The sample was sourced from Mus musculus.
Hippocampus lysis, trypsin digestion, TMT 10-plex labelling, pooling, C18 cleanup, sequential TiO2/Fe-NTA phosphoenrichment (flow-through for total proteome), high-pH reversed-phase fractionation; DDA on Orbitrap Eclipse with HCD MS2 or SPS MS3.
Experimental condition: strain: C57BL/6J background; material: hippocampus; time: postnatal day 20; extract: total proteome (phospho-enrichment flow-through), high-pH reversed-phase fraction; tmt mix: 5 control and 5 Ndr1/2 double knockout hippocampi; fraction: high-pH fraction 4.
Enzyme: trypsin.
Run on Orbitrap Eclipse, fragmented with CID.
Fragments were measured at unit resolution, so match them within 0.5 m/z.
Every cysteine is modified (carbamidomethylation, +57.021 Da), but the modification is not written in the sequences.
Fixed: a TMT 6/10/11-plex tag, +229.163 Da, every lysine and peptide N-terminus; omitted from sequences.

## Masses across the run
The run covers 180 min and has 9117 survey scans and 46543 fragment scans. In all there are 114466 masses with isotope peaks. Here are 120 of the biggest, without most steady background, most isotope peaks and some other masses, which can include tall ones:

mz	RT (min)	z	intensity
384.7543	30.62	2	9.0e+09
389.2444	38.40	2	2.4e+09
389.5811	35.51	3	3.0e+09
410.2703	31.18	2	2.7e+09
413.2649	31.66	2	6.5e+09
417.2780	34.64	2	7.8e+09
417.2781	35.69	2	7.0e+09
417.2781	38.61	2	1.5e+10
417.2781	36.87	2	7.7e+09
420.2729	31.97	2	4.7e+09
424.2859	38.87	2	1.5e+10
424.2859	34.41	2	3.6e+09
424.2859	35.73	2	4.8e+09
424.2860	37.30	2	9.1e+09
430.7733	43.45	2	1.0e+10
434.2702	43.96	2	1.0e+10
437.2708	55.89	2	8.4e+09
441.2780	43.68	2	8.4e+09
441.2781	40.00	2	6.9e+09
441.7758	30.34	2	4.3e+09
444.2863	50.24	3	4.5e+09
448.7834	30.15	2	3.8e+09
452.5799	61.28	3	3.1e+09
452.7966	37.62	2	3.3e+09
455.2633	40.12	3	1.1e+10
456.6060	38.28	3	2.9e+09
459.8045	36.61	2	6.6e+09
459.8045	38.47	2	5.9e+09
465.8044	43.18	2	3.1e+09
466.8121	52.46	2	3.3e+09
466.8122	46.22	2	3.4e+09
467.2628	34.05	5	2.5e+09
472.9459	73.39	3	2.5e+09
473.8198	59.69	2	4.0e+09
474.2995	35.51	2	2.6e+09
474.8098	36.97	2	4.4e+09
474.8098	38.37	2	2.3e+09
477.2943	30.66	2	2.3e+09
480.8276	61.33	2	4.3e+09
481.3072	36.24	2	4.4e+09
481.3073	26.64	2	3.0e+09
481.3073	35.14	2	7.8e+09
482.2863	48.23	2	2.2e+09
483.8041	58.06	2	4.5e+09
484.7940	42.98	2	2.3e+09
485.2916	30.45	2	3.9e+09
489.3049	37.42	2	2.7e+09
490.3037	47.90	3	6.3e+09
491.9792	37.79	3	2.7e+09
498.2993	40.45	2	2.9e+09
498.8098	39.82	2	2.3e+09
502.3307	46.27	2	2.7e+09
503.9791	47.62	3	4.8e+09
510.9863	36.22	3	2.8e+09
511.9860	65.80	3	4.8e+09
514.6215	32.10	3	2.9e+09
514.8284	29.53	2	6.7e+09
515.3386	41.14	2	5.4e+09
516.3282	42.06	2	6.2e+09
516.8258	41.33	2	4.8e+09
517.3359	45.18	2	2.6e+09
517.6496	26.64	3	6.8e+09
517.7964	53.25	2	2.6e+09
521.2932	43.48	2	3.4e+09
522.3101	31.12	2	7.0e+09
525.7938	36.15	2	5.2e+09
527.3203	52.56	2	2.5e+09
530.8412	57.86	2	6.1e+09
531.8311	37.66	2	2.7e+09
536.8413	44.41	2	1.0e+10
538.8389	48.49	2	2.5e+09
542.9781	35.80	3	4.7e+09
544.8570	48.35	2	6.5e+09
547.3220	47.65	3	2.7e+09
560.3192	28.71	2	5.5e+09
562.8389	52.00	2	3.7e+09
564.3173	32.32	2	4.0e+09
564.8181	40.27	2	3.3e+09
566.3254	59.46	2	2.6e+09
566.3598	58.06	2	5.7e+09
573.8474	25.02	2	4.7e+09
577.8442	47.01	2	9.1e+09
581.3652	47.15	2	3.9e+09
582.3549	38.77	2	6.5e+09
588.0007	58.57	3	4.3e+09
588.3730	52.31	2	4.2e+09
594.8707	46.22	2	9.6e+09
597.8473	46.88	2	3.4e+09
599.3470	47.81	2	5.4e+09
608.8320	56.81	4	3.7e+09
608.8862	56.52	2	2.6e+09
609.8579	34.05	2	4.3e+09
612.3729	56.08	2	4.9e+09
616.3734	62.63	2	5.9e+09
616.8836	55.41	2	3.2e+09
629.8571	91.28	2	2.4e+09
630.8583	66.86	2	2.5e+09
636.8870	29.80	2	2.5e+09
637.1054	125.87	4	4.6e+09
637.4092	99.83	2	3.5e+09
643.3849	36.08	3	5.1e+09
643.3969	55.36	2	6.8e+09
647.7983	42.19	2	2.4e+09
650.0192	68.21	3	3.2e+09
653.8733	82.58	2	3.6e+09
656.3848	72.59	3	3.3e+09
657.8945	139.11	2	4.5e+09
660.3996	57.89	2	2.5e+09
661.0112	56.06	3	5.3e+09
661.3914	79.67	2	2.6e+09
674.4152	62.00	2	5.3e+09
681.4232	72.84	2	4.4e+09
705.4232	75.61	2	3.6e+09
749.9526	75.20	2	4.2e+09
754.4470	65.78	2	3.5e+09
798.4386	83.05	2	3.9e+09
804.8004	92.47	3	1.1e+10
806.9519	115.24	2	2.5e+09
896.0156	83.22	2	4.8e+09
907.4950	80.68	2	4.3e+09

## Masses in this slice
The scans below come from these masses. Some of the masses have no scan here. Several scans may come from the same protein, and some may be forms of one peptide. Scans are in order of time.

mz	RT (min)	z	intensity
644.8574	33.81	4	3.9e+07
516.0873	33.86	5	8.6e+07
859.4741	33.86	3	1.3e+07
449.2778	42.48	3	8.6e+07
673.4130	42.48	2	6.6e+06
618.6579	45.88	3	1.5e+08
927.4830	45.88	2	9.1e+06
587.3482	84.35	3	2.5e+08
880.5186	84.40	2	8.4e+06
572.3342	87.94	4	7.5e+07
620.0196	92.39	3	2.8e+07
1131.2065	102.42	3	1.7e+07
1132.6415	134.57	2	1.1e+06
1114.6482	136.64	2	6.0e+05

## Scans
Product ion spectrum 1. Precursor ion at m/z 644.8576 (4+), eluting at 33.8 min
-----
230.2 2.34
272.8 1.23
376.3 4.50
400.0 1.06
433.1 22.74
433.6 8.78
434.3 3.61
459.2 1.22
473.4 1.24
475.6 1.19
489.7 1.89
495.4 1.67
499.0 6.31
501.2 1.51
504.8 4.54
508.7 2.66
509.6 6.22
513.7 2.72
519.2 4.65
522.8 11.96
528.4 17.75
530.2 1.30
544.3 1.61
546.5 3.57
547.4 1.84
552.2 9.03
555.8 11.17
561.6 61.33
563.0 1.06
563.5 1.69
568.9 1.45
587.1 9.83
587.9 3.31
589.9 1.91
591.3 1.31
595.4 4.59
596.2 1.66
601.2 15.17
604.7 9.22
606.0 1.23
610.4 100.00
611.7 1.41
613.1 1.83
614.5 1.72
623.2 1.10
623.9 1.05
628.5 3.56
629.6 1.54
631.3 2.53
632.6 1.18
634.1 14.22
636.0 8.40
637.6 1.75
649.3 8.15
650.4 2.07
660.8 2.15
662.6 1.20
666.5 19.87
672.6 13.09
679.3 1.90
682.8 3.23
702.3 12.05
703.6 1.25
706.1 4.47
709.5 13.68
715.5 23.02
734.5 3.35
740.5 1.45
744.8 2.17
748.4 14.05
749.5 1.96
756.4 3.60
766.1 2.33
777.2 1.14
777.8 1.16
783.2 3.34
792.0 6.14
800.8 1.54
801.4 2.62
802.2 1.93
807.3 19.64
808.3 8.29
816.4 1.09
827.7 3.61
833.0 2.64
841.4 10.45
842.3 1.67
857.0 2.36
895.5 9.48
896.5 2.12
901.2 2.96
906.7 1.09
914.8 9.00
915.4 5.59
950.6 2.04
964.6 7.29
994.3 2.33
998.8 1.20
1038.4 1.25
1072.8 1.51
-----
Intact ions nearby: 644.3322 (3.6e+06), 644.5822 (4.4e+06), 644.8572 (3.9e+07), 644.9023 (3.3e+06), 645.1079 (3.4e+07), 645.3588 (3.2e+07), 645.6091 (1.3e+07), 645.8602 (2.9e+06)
Marked peaks:
ion	m/z
y1+	376.3
b5++ or y2+	433.1
b12+++	528.4
b13+++	561.6
b14+++	610.4
y4-H2O+	631.3
y4+	649.3
y4+ isotope	650.4
b16+++	672.6
b17+++	715.5
y5+	748.4
y5+ isotope	749.5
b11++	756.4
b12++	792.0
b13++	841.4
y14++	857.0
y6+	895.5
y6+ isotope	896.5
b14++	914.8
b15++	964.6
Proposed sequence: DRPHEGTRPVHAVFVSEGK
Conf.: 99%

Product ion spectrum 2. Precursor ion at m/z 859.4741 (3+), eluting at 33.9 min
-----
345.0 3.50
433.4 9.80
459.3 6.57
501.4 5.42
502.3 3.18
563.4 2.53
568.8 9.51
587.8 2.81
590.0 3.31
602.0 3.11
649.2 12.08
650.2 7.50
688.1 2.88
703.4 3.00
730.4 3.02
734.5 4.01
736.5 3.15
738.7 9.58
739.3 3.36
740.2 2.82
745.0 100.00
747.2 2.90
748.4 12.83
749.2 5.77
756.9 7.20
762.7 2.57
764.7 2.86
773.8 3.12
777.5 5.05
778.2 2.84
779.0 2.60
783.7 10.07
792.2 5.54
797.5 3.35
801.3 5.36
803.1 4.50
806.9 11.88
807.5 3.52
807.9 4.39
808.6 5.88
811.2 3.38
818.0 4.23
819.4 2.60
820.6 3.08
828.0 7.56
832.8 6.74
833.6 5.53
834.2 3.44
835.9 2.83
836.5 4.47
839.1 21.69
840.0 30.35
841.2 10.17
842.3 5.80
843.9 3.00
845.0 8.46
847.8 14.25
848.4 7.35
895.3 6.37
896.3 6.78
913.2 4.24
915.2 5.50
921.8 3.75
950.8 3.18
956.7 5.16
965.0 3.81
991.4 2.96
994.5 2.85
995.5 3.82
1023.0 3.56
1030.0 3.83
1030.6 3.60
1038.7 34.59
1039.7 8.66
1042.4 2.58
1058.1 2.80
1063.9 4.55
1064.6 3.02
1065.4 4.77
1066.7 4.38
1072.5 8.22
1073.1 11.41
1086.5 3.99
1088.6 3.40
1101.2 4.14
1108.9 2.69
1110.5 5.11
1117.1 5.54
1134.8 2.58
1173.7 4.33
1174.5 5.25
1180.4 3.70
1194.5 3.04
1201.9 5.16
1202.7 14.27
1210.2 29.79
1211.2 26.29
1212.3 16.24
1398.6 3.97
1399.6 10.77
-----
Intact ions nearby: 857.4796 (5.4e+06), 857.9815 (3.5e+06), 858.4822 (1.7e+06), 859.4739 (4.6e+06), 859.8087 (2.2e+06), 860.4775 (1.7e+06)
Marked peaks:
ion	m/z
y2+	433.4
y4+	649.2
y18+++	745.0
y5+	748.4
y17++	1038.7
b17++	1073.1
y9+	1202.7
y11+	1398.6
Proposed sequence: DRPHEGTRPVHAVFVSEGK
Conf.: 99%

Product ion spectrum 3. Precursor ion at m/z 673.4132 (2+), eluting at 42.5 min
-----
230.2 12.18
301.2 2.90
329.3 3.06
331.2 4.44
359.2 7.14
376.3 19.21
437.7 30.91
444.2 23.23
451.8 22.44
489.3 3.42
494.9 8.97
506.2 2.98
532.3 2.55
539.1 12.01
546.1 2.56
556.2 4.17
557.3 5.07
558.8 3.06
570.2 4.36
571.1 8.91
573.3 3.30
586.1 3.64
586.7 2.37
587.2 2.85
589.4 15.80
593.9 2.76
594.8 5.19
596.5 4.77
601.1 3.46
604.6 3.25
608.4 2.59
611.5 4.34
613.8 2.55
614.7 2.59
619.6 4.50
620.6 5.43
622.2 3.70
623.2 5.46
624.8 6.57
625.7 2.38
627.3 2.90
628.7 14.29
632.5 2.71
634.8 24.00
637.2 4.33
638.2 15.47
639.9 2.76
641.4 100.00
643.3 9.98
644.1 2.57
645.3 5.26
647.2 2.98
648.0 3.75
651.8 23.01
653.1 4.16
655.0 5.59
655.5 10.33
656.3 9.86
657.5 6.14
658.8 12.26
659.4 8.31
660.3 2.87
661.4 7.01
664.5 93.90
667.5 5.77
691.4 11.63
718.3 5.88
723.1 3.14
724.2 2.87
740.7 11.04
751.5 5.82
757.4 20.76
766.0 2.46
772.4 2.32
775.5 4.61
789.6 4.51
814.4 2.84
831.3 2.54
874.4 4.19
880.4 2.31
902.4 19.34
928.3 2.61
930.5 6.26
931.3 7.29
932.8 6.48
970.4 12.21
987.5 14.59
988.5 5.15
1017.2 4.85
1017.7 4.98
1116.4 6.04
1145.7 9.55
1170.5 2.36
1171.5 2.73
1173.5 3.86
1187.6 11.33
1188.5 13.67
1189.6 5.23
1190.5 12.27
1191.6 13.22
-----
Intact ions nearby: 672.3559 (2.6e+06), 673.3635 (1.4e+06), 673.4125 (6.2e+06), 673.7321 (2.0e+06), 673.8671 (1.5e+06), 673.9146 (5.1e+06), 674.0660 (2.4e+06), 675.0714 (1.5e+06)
Marked peaks:
ion	m/z
a1+	301.2
b1+	329.3
y1-NH3+	359.2
y1+	376.3
b2+	444.2
y6++	451.8
y2+	532.3
b3-H2O+	539.1
b3+	557.3
y3+	589.4
precursor-H2O++	664.5
b5+	757.4
y5-NH3+	772.4
y5+	789.6
b6+	814.4
y6+	902.4
b7+	970.4
y7+	1017.7
Proposed sequence: VDIAEGRK
Conf.: 99%

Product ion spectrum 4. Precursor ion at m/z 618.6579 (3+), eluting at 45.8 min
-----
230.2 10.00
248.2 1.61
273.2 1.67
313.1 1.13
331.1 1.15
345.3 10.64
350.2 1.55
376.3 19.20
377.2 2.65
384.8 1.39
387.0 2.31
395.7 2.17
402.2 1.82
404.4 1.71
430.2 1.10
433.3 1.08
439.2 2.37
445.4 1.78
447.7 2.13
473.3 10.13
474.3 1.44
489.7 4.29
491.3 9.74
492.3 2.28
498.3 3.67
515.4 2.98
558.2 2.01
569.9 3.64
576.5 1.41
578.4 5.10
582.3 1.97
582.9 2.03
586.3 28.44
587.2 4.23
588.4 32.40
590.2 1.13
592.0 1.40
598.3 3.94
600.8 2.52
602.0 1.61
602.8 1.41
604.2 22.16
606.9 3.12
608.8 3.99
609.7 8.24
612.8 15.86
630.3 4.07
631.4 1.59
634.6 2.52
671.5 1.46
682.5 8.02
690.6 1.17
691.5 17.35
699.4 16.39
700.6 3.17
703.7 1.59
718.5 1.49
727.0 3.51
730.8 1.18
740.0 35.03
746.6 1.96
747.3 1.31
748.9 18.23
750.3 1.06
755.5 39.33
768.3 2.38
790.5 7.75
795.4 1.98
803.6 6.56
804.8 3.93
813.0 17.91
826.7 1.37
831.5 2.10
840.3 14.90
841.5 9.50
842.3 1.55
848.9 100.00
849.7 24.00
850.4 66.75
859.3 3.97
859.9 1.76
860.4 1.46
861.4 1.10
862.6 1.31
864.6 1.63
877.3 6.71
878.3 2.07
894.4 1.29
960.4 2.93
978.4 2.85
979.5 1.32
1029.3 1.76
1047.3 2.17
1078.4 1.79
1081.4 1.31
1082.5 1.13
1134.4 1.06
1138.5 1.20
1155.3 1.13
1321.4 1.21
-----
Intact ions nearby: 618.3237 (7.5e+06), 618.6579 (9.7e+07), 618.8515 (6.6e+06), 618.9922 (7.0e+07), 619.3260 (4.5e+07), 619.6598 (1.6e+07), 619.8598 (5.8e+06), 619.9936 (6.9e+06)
Marked peaks:
ion	m/z
b1+	345.3
y1+	376.3
y1+ isotope	377.2
y5++	447.7
b3+ or y2-H2O+	473.3
y2+	491.3
y2+ isotope	492.3
b8-H2O++	515.4
y7++	578.4
b4+	586.3
b4+ isotope	587.2
b9++	604.2
precursor-H2O+++	612.8
y3-NH3+	630.3
y3-NH3+ isotope	631.4
b10++ or y9-H2O++	682.5
y9++	691.5
b5+	699.4
b5+ isotope	700.6
y10++	727.0
b11++	740.0
y11++	755.5
y4-NH3+	790.5
b7+	960.4
Proposed sequence: DGALICTSCRDK
Conf.: 99%

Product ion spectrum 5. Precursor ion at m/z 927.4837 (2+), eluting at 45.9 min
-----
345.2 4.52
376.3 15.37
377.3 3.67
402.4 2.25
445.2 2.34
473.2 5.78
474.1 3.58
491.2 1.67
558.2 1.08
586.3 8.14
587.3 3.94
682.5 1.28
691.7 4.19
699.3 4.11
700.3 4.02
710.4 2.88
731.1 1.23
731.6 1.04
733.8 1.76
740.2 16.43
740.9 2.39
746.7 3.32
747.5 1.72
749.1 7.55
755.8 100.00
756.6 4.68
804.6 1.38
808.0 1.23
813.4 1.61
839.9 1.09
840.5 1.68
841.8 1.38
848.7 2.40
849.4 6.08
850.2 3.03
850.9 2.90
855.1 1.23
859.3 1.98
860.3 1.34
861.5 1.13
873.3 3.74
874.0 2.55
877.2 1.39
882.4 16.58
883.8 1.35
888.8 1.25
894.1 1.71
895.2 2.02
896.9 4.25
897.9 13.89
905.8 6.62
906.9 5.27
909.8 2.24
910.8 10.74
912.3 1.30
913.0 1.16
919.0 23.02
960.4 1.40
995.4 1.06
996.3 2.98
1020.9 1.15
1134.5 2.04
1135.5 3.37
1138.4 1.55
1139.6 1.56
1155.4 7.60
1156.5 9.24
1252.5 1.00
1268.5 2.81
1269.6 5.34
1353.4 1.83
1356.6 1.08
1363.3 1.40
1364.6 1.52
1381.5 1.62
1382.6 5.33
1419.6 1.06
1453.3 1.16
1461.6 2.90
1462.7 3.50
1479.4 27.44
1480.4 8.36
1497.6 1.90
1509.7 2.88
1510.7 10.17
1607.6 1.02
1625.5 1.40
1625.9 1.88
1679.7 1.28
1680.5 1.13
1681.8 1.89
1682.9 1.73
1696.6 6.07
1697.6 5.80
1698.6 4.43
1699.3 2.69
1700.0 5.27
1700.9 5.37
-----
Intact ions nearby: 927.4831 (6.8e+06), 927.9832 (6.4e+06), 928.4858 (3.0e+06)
Same neutral mass as scan 4, at another charge and at about the same time. Recurring here: scan 4's b1+, b4+, b5+, b11++, y1+ and y11++.
Marked peaks:
ion	m/z
b1+	345.2
y1+	376.3
y1+ isotope	377.3
b2+	402.4
a3+	445.2
b4+	586.3
b4+ isotope	587.3
b5+	699.3
b11++	740.2
y11++	755.8
y7+	1155.4
y8+	1268.5
b11-NH3+	1461.6
y11+	1509.7
Proposed sequence: DGALICTSCRDK
Conf.: 99%

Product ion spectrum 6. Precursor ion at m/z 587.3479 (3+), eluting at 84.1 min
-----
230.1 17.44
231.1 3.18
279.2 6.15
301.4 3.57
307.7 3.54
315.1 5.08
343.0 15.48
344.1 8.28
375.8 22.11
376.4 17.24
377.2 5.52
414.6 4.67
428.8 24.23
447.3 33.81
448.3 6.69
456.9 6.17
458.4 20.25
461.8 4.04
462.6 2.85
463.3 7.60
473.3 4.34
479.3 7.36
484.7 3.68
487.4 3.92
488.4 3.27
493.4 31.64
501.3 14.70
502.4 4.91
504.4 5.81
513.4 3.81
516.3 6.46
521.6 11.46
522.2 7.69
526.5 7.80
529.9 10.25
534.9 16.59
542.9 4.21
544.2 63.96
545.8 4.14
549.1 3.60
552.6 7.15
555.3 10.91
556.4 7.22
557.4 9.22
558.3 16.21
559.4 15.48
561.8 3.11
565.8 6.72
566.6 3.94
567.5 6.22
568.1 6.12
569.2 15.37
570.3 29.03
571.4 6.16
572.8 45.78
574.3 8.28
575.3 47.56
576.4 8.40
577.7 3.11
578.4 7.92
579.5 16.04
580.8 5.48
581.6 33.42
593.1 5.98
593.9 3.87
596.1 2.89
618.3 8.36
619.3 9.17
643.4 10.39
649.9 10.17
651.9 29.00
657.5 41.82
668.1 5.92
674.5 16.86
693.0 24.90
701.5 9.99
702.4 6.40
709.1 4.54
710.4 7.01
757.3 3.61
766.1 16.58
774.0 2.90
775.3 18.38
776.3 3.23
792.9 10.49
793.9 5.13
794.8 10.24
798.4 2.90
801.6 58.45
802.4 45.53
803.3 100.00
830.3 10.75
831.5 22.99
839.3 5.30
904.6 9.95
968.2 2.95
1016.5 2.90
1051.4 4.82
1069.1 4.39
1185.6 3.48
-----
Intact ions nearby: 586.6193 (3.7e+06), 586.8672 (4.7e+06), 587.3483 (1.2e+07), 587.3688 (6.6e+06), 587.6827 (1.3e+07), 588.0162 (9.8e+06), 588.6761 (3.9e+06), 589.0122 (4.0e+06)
Marked peaks:
ion	m/z
a1+	315.1
b1+	343.0
y1+	376.4
y1+ isotope	377.2
b5++	428.8
y2+	447.3
y2+ isotope	448.3
b2+	458.4
b6++	493.4
b7-H2O++	534.9
b7++	544.2
y3-H2O+	557.4
y3-NH3+	558.3
y8++	574.3
y3+	575.3
y3+ isotope	576.4
precursor-H2O+++	581.6
y9++	651.9
b9++	657.5
y4+	674.5
b10++	693.0
b4-NH3+	710.4
y5+	775.3
y5+ isotope	776.3
y6+	904.6
b8+	1185.6
Proposed sequence: LDRLEETVQAK
Conf.: 99%

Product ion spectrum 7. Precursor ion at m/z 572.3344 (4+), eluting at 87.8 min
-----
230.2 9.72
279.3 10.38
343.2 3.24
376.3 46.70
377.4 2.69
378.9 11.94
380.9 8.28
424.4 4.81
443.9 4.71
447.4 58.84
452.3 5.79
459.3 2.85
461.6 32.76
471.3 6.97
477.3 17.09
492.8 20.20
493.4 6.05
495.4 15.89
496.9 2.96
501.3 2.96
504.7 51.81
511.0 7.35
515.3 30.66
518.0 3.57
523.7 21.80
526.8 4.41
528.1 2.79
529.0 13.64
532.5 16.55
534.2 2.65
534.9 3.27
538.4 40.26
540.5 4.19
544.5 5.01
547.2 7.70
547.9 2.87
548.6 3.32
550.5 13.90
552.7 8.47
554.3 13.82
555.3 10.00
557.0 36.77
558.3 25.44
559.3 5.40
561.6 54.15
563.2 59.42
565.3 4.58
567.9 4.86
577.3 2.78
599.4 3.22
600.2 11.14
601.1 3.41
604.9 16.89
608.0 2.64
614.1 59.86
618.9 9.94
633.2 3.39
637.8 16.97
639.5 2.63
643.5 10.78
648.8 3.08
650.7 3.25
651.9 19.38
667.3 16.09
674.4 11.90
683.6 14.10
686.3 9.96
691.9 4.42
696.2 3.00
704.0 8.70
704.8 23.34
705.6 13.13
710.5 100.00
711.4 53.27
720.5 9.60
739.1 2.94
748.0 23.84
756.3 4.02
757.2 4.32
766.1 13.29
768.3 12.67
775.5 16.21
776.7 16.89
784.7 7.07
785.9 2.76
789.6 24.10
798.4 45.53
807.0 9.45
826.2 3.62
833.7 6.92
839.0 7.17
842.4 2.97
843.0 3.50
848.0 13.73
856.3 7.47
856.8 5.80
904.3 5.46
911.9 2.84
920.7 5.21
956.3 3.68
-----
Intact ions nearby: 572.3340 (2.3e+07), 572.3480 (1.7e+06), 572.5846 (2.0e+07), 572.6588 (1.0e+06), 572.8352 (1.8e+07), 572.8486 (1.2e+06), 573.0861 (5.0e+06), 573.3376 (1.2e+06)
Compared with scan 6, the neutral mass is about 526.29 Da heavier. Shared peaks include scan 6's b1+, y1+, y2+, y4+, y5+ and y9++. Moved by the same mass, divided by the ion's charge: scan 6's b7++ to 807.0 (b11++ here).
Marked peaks:
ion	m/z
b1+	343.2
y1+	376.3
y1+ isotope	377.4
b4++	378.9
y2+	447.4
b9+++	461.6
b2+	471.3
b6++	492.8
b10+++	504.7
b11+++	538.4
y3-NH3+	558.3
y3-NH3+ isotope	559.3
y12+++	563.2
b3+ or y13-H2O+++	600.2
b13+++	614.1
y9++	651.9
y4+	674.4
y11++	766.1
y5+	775.5
b11++	807.0
Proposed sequence: LQERLDRLEETVQAK
Conf.: 99%

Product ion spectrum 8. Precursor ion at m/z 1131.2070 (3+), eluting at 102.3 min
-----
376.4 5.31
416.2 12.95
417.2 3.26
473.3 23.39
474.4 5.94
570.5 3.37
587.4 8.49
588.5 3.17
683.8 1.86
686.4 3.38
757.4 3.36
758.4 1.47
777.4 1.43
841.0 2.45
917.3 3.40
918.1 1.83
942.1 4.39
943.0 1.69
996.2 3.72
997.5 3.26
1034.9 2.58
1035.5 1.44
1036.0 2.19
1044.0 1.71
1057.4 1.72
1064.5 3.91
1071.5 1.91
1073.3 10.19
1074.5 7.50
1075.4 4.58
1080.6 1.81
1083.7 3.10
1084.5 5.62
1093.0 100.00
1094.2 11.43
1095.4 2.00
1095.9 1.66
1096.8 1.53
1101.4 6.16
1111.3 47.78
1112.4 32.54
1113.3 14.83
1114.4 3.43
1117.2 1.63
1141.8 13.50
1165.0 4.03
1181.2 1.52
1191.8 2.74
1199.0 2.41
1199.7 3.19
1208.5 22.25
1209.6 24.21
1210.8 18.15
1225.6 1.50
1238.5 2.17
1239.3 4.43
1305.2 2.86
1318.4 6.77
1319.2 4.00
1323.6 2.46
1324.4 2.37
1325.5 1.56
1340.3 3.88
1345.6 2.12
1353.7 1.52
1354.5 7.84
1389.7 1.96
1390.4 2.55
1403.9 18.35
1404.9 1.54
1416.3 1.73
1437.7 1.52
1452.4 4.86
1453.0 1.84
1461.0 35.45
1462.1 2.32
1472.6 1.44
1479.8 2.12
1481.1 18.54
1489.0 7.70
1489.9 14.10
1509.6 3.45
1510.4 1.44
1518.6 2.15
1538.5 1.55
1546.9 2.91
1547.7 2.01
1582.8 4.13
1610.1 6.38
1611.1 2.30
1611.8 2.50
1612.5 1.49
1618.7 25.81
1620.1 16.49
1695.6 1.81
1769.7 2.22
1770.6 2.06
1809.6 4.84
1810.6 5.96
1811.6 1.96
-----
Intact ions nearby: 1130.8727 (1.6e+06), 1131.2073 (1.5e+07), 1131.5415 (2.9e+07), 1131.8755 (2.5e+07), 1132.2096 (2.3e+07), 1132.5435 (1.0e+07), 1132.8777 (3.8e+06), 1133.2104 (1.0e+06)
Marked peaks:
ion	m/z
y1+	376.4
b2+	416.2
b2+ isotope	417.2
y2+	473.3
y2+ isotope	474.4
y3+	587.4
y3+ isotope	588.5
y4+	686.4
y5+	757.4
y5+ isotope	758.4
b12++	841.0
y6+	917.3
b14++	942.1
b6+	996.2
b15++	1034.9
y7+	1064.5
b7+	1111.3
b7+ isotope	1112.4
y9+	1208.5
y10+	1323.6
y10+ isotope	1324.4
y23++	1489.0
y11+	1509.6
Proposed sequence: ADQCYEDVRVSQTTWDSGFCAVNPK
Conf.: 99%

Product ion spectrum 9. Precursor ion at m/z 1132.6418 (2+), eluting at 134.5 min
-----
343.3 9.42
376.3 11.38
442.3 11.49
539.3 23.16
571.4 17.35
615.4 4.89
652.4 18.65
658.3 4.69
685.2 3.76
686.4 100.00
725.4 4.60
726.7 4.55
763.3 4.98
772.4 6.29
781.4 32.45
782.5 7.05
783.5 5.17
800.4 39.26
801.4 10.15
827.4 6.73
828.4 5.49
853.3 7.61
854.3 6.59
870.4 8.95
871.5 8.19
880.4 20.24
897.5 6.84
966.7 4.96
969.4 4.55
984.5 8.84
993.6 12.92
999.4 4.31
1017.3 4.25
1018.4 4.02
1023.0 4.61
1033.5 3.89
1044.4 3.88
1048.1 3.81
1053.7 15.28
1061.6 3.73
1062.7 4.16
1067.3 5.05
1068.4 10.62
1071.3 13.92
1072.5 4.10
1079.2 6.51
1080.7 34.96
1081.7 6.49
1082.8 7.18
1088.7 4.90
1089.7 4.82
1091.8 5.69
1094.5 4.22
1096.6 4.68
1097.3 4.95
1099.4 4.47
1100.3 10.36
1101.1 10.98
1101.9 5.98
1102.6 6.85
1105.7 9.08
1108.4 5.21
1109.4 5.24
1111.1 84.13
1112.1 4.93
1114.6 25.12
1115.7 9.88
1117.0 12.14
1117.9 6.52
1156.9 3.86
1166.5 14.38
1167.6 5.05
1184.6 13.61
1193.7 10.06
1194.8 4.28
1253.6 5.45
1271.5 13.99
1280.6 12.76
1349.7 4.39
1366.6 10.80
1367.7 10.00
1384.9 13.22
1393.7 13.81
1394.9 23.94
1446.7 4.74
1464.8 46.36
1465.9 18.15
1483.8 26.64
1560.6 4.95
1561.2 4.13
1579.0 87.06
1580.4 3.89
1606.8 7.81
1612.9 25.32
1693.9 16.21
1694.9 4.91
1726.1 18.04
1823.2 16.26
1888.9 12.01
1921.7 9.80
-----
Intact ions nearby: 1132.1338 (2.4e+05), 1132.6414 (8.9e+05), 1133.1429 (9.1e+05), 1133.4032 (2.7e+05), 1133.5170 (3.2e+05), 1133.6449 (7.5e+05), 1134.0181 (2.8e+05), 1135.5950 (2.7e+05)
Marked peaks:
ion	m/z
b1+	343.3
y1+	376.3
b2+	442.3
y2+	539.3
b3+	571.4
y3+	652.4
a4+	658.3
b4+	686.4
a5+	772.4
y4+	781.4
b5+	800.4
b5+ isotope	801.4
b6-NH3+ or y5+	880.4
b6+	897.5
b7+	984.5
y6+	993.6
y7-H2O+	1062.7
y7+	1080.7
y7+ isotope	1081.7
b9+	1184.6
y8+	1193.7
y8+ isotope	1194.8
b10-H2O+	1253.6
y9+	1280.6
y10-H2O+	1349.7
y11+	1464.8
y11+ isotope	1465.9
b12+	1483.8
y12+	1579.0
b13+	1612.9
y13+	1693.9
y13+ isotope	1694.9
b14+	1726.1
b15+	1888.9
Proposed sequence: LVEDNPSSLSLVEIYK
Conf.: 99%

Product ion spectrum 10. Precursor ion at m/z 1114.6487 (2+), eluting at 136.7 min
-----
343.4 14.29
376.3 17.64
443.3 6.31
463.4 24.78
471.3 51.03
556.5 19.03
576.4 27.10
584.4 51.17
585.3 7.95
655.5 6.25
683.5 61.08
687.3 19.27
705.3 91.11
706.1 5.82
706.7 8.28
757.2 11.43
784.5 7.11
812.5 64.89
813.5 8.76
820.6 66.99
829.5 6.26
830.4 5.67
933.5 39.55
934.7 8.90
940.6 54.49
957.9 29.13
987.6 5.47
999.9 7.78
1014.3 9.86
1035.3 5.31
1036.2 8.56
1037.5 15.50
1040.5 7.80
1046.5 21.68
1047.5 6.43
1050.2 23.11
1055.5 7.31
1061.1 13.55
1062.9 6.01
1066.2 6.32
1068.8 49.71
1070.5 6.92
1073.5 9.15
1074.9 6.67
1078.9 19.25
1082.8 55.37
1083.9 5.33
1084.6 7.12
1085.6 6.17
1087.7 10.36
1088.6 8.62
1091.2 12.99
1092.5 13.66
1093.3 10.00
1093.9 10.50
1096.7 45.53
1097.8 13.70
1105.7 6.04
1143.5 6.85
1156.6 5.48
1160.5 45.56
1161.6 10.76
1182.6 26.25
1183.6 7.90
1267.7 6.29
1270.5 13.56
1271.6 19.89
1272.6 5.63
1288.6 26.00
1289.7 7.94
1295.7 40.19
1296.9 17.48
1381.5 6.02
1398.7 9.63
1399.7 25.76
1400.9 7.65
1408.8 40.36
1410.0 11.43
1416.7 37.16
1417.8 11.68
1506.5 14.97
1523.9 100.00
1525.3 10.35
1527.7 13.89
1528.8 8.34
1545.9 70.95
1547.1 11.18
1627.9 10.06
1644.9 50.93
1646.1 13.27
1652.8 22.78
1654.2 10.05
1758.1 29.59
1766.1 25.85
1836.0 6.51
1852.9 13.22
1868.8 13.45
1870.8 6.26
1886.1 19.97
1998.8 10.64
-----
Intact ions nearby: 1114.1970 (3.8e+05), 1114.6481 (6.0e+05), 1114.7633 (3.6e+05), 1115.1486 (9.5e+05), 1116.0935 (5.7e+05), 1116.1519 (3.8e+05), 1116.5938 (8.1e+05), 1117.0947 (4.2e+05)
Marked peaks:
ion	m/z
b1+	343.4
y1+	376.3
a2+	443.3
y2+	463.4
b2+	471.3
a3+	556.5
y3+	576.4
b3+	584.4
b3+ isotope	585.3
a4+	655.5
b4+	683.5
y4-H2O+	687.3
y4+	705.3
a5+	784.5
b5+	812.5
b5+ isotope	813.5
y5+	820.6
y6+	933.5
y6+ isotope	934.7
b6+	940.6
y7+	1046.5
y7+ isotope	1047.5
b7+	1068.8
precursor-H2O++	1105.7
y8+	1160.5
y8+ isotope	1161.6
b8+	1182.6
b8+ isotope	1183.6
a9+	1267.7
y9+	1288.6
y9+ isotope	1289.7
b9+	1295.7
y10-H2O+	1398.7
y10-NH3+	1399.7
y10-NH3+ isotope	1400.9
b10+	1408.8
b10+ isotope	1410.0
y10+	1416.7
y10+ isotope	1417.8
b11+	1523.9
y11+	1545.9
y12-NH3+	1627.9
y12+	1644.9
y12+ isotope	1646.1
b12+	1652.8
y13+	1758.1
b13+	1766.1
b14-NH3+	1836.0
b14+	1852.9
y14+	1886.1
Proposed sequence: LQIVEQQNLIDELSK
Conf.: 99%

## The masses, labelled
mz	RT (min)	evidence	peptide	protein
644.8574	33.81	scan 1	DRPHEGTRPVHAVFVSEGK	Coro1a
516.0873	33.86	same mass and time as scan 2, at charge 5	DRPHEGTRPVHAVFVSEGK	Coro1a
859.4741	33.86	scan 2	DRPHEGTRPVHAVFVSEGK	Coro1a
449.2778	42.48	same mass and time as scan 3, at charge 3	VDIAEGRK	Eif4h
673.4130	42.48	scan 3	VDIAEGRK	Eif4h
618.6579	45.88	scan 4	DGALICTSCRDK	Coro1a
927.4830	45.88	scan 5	DGALICTSCRDK	Coro1a
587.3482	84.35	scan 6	LDRLEETVQAK	Coro1a
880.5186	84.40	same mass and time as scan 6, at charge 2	LDRLEETVQAK	Coro1a
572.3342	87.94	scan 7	LQERLDRLEETVQAK	Coro1a
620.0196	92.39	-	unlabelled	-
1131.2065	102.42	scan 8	ADQCYEDVRVSQTTWDSGFCAVNPK	Coro1a
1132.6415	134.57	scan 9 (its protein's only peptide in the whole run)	LVEDNPSSLSLVEIYK	Trrap (rests on one peptide)
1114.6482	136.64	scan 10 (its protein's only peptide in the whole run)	LQIVEQQNLIDELSK	Jakmip3 (rests on one peptide)

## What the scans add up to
- Scans 1, 2, 4, 5, 6, 7 and 8: 5 peptides of Coronin-1A (Coro1a, O89053). These scans cover residues 21-45, 187-198, 215-233 and 447-461 of its 461 residues.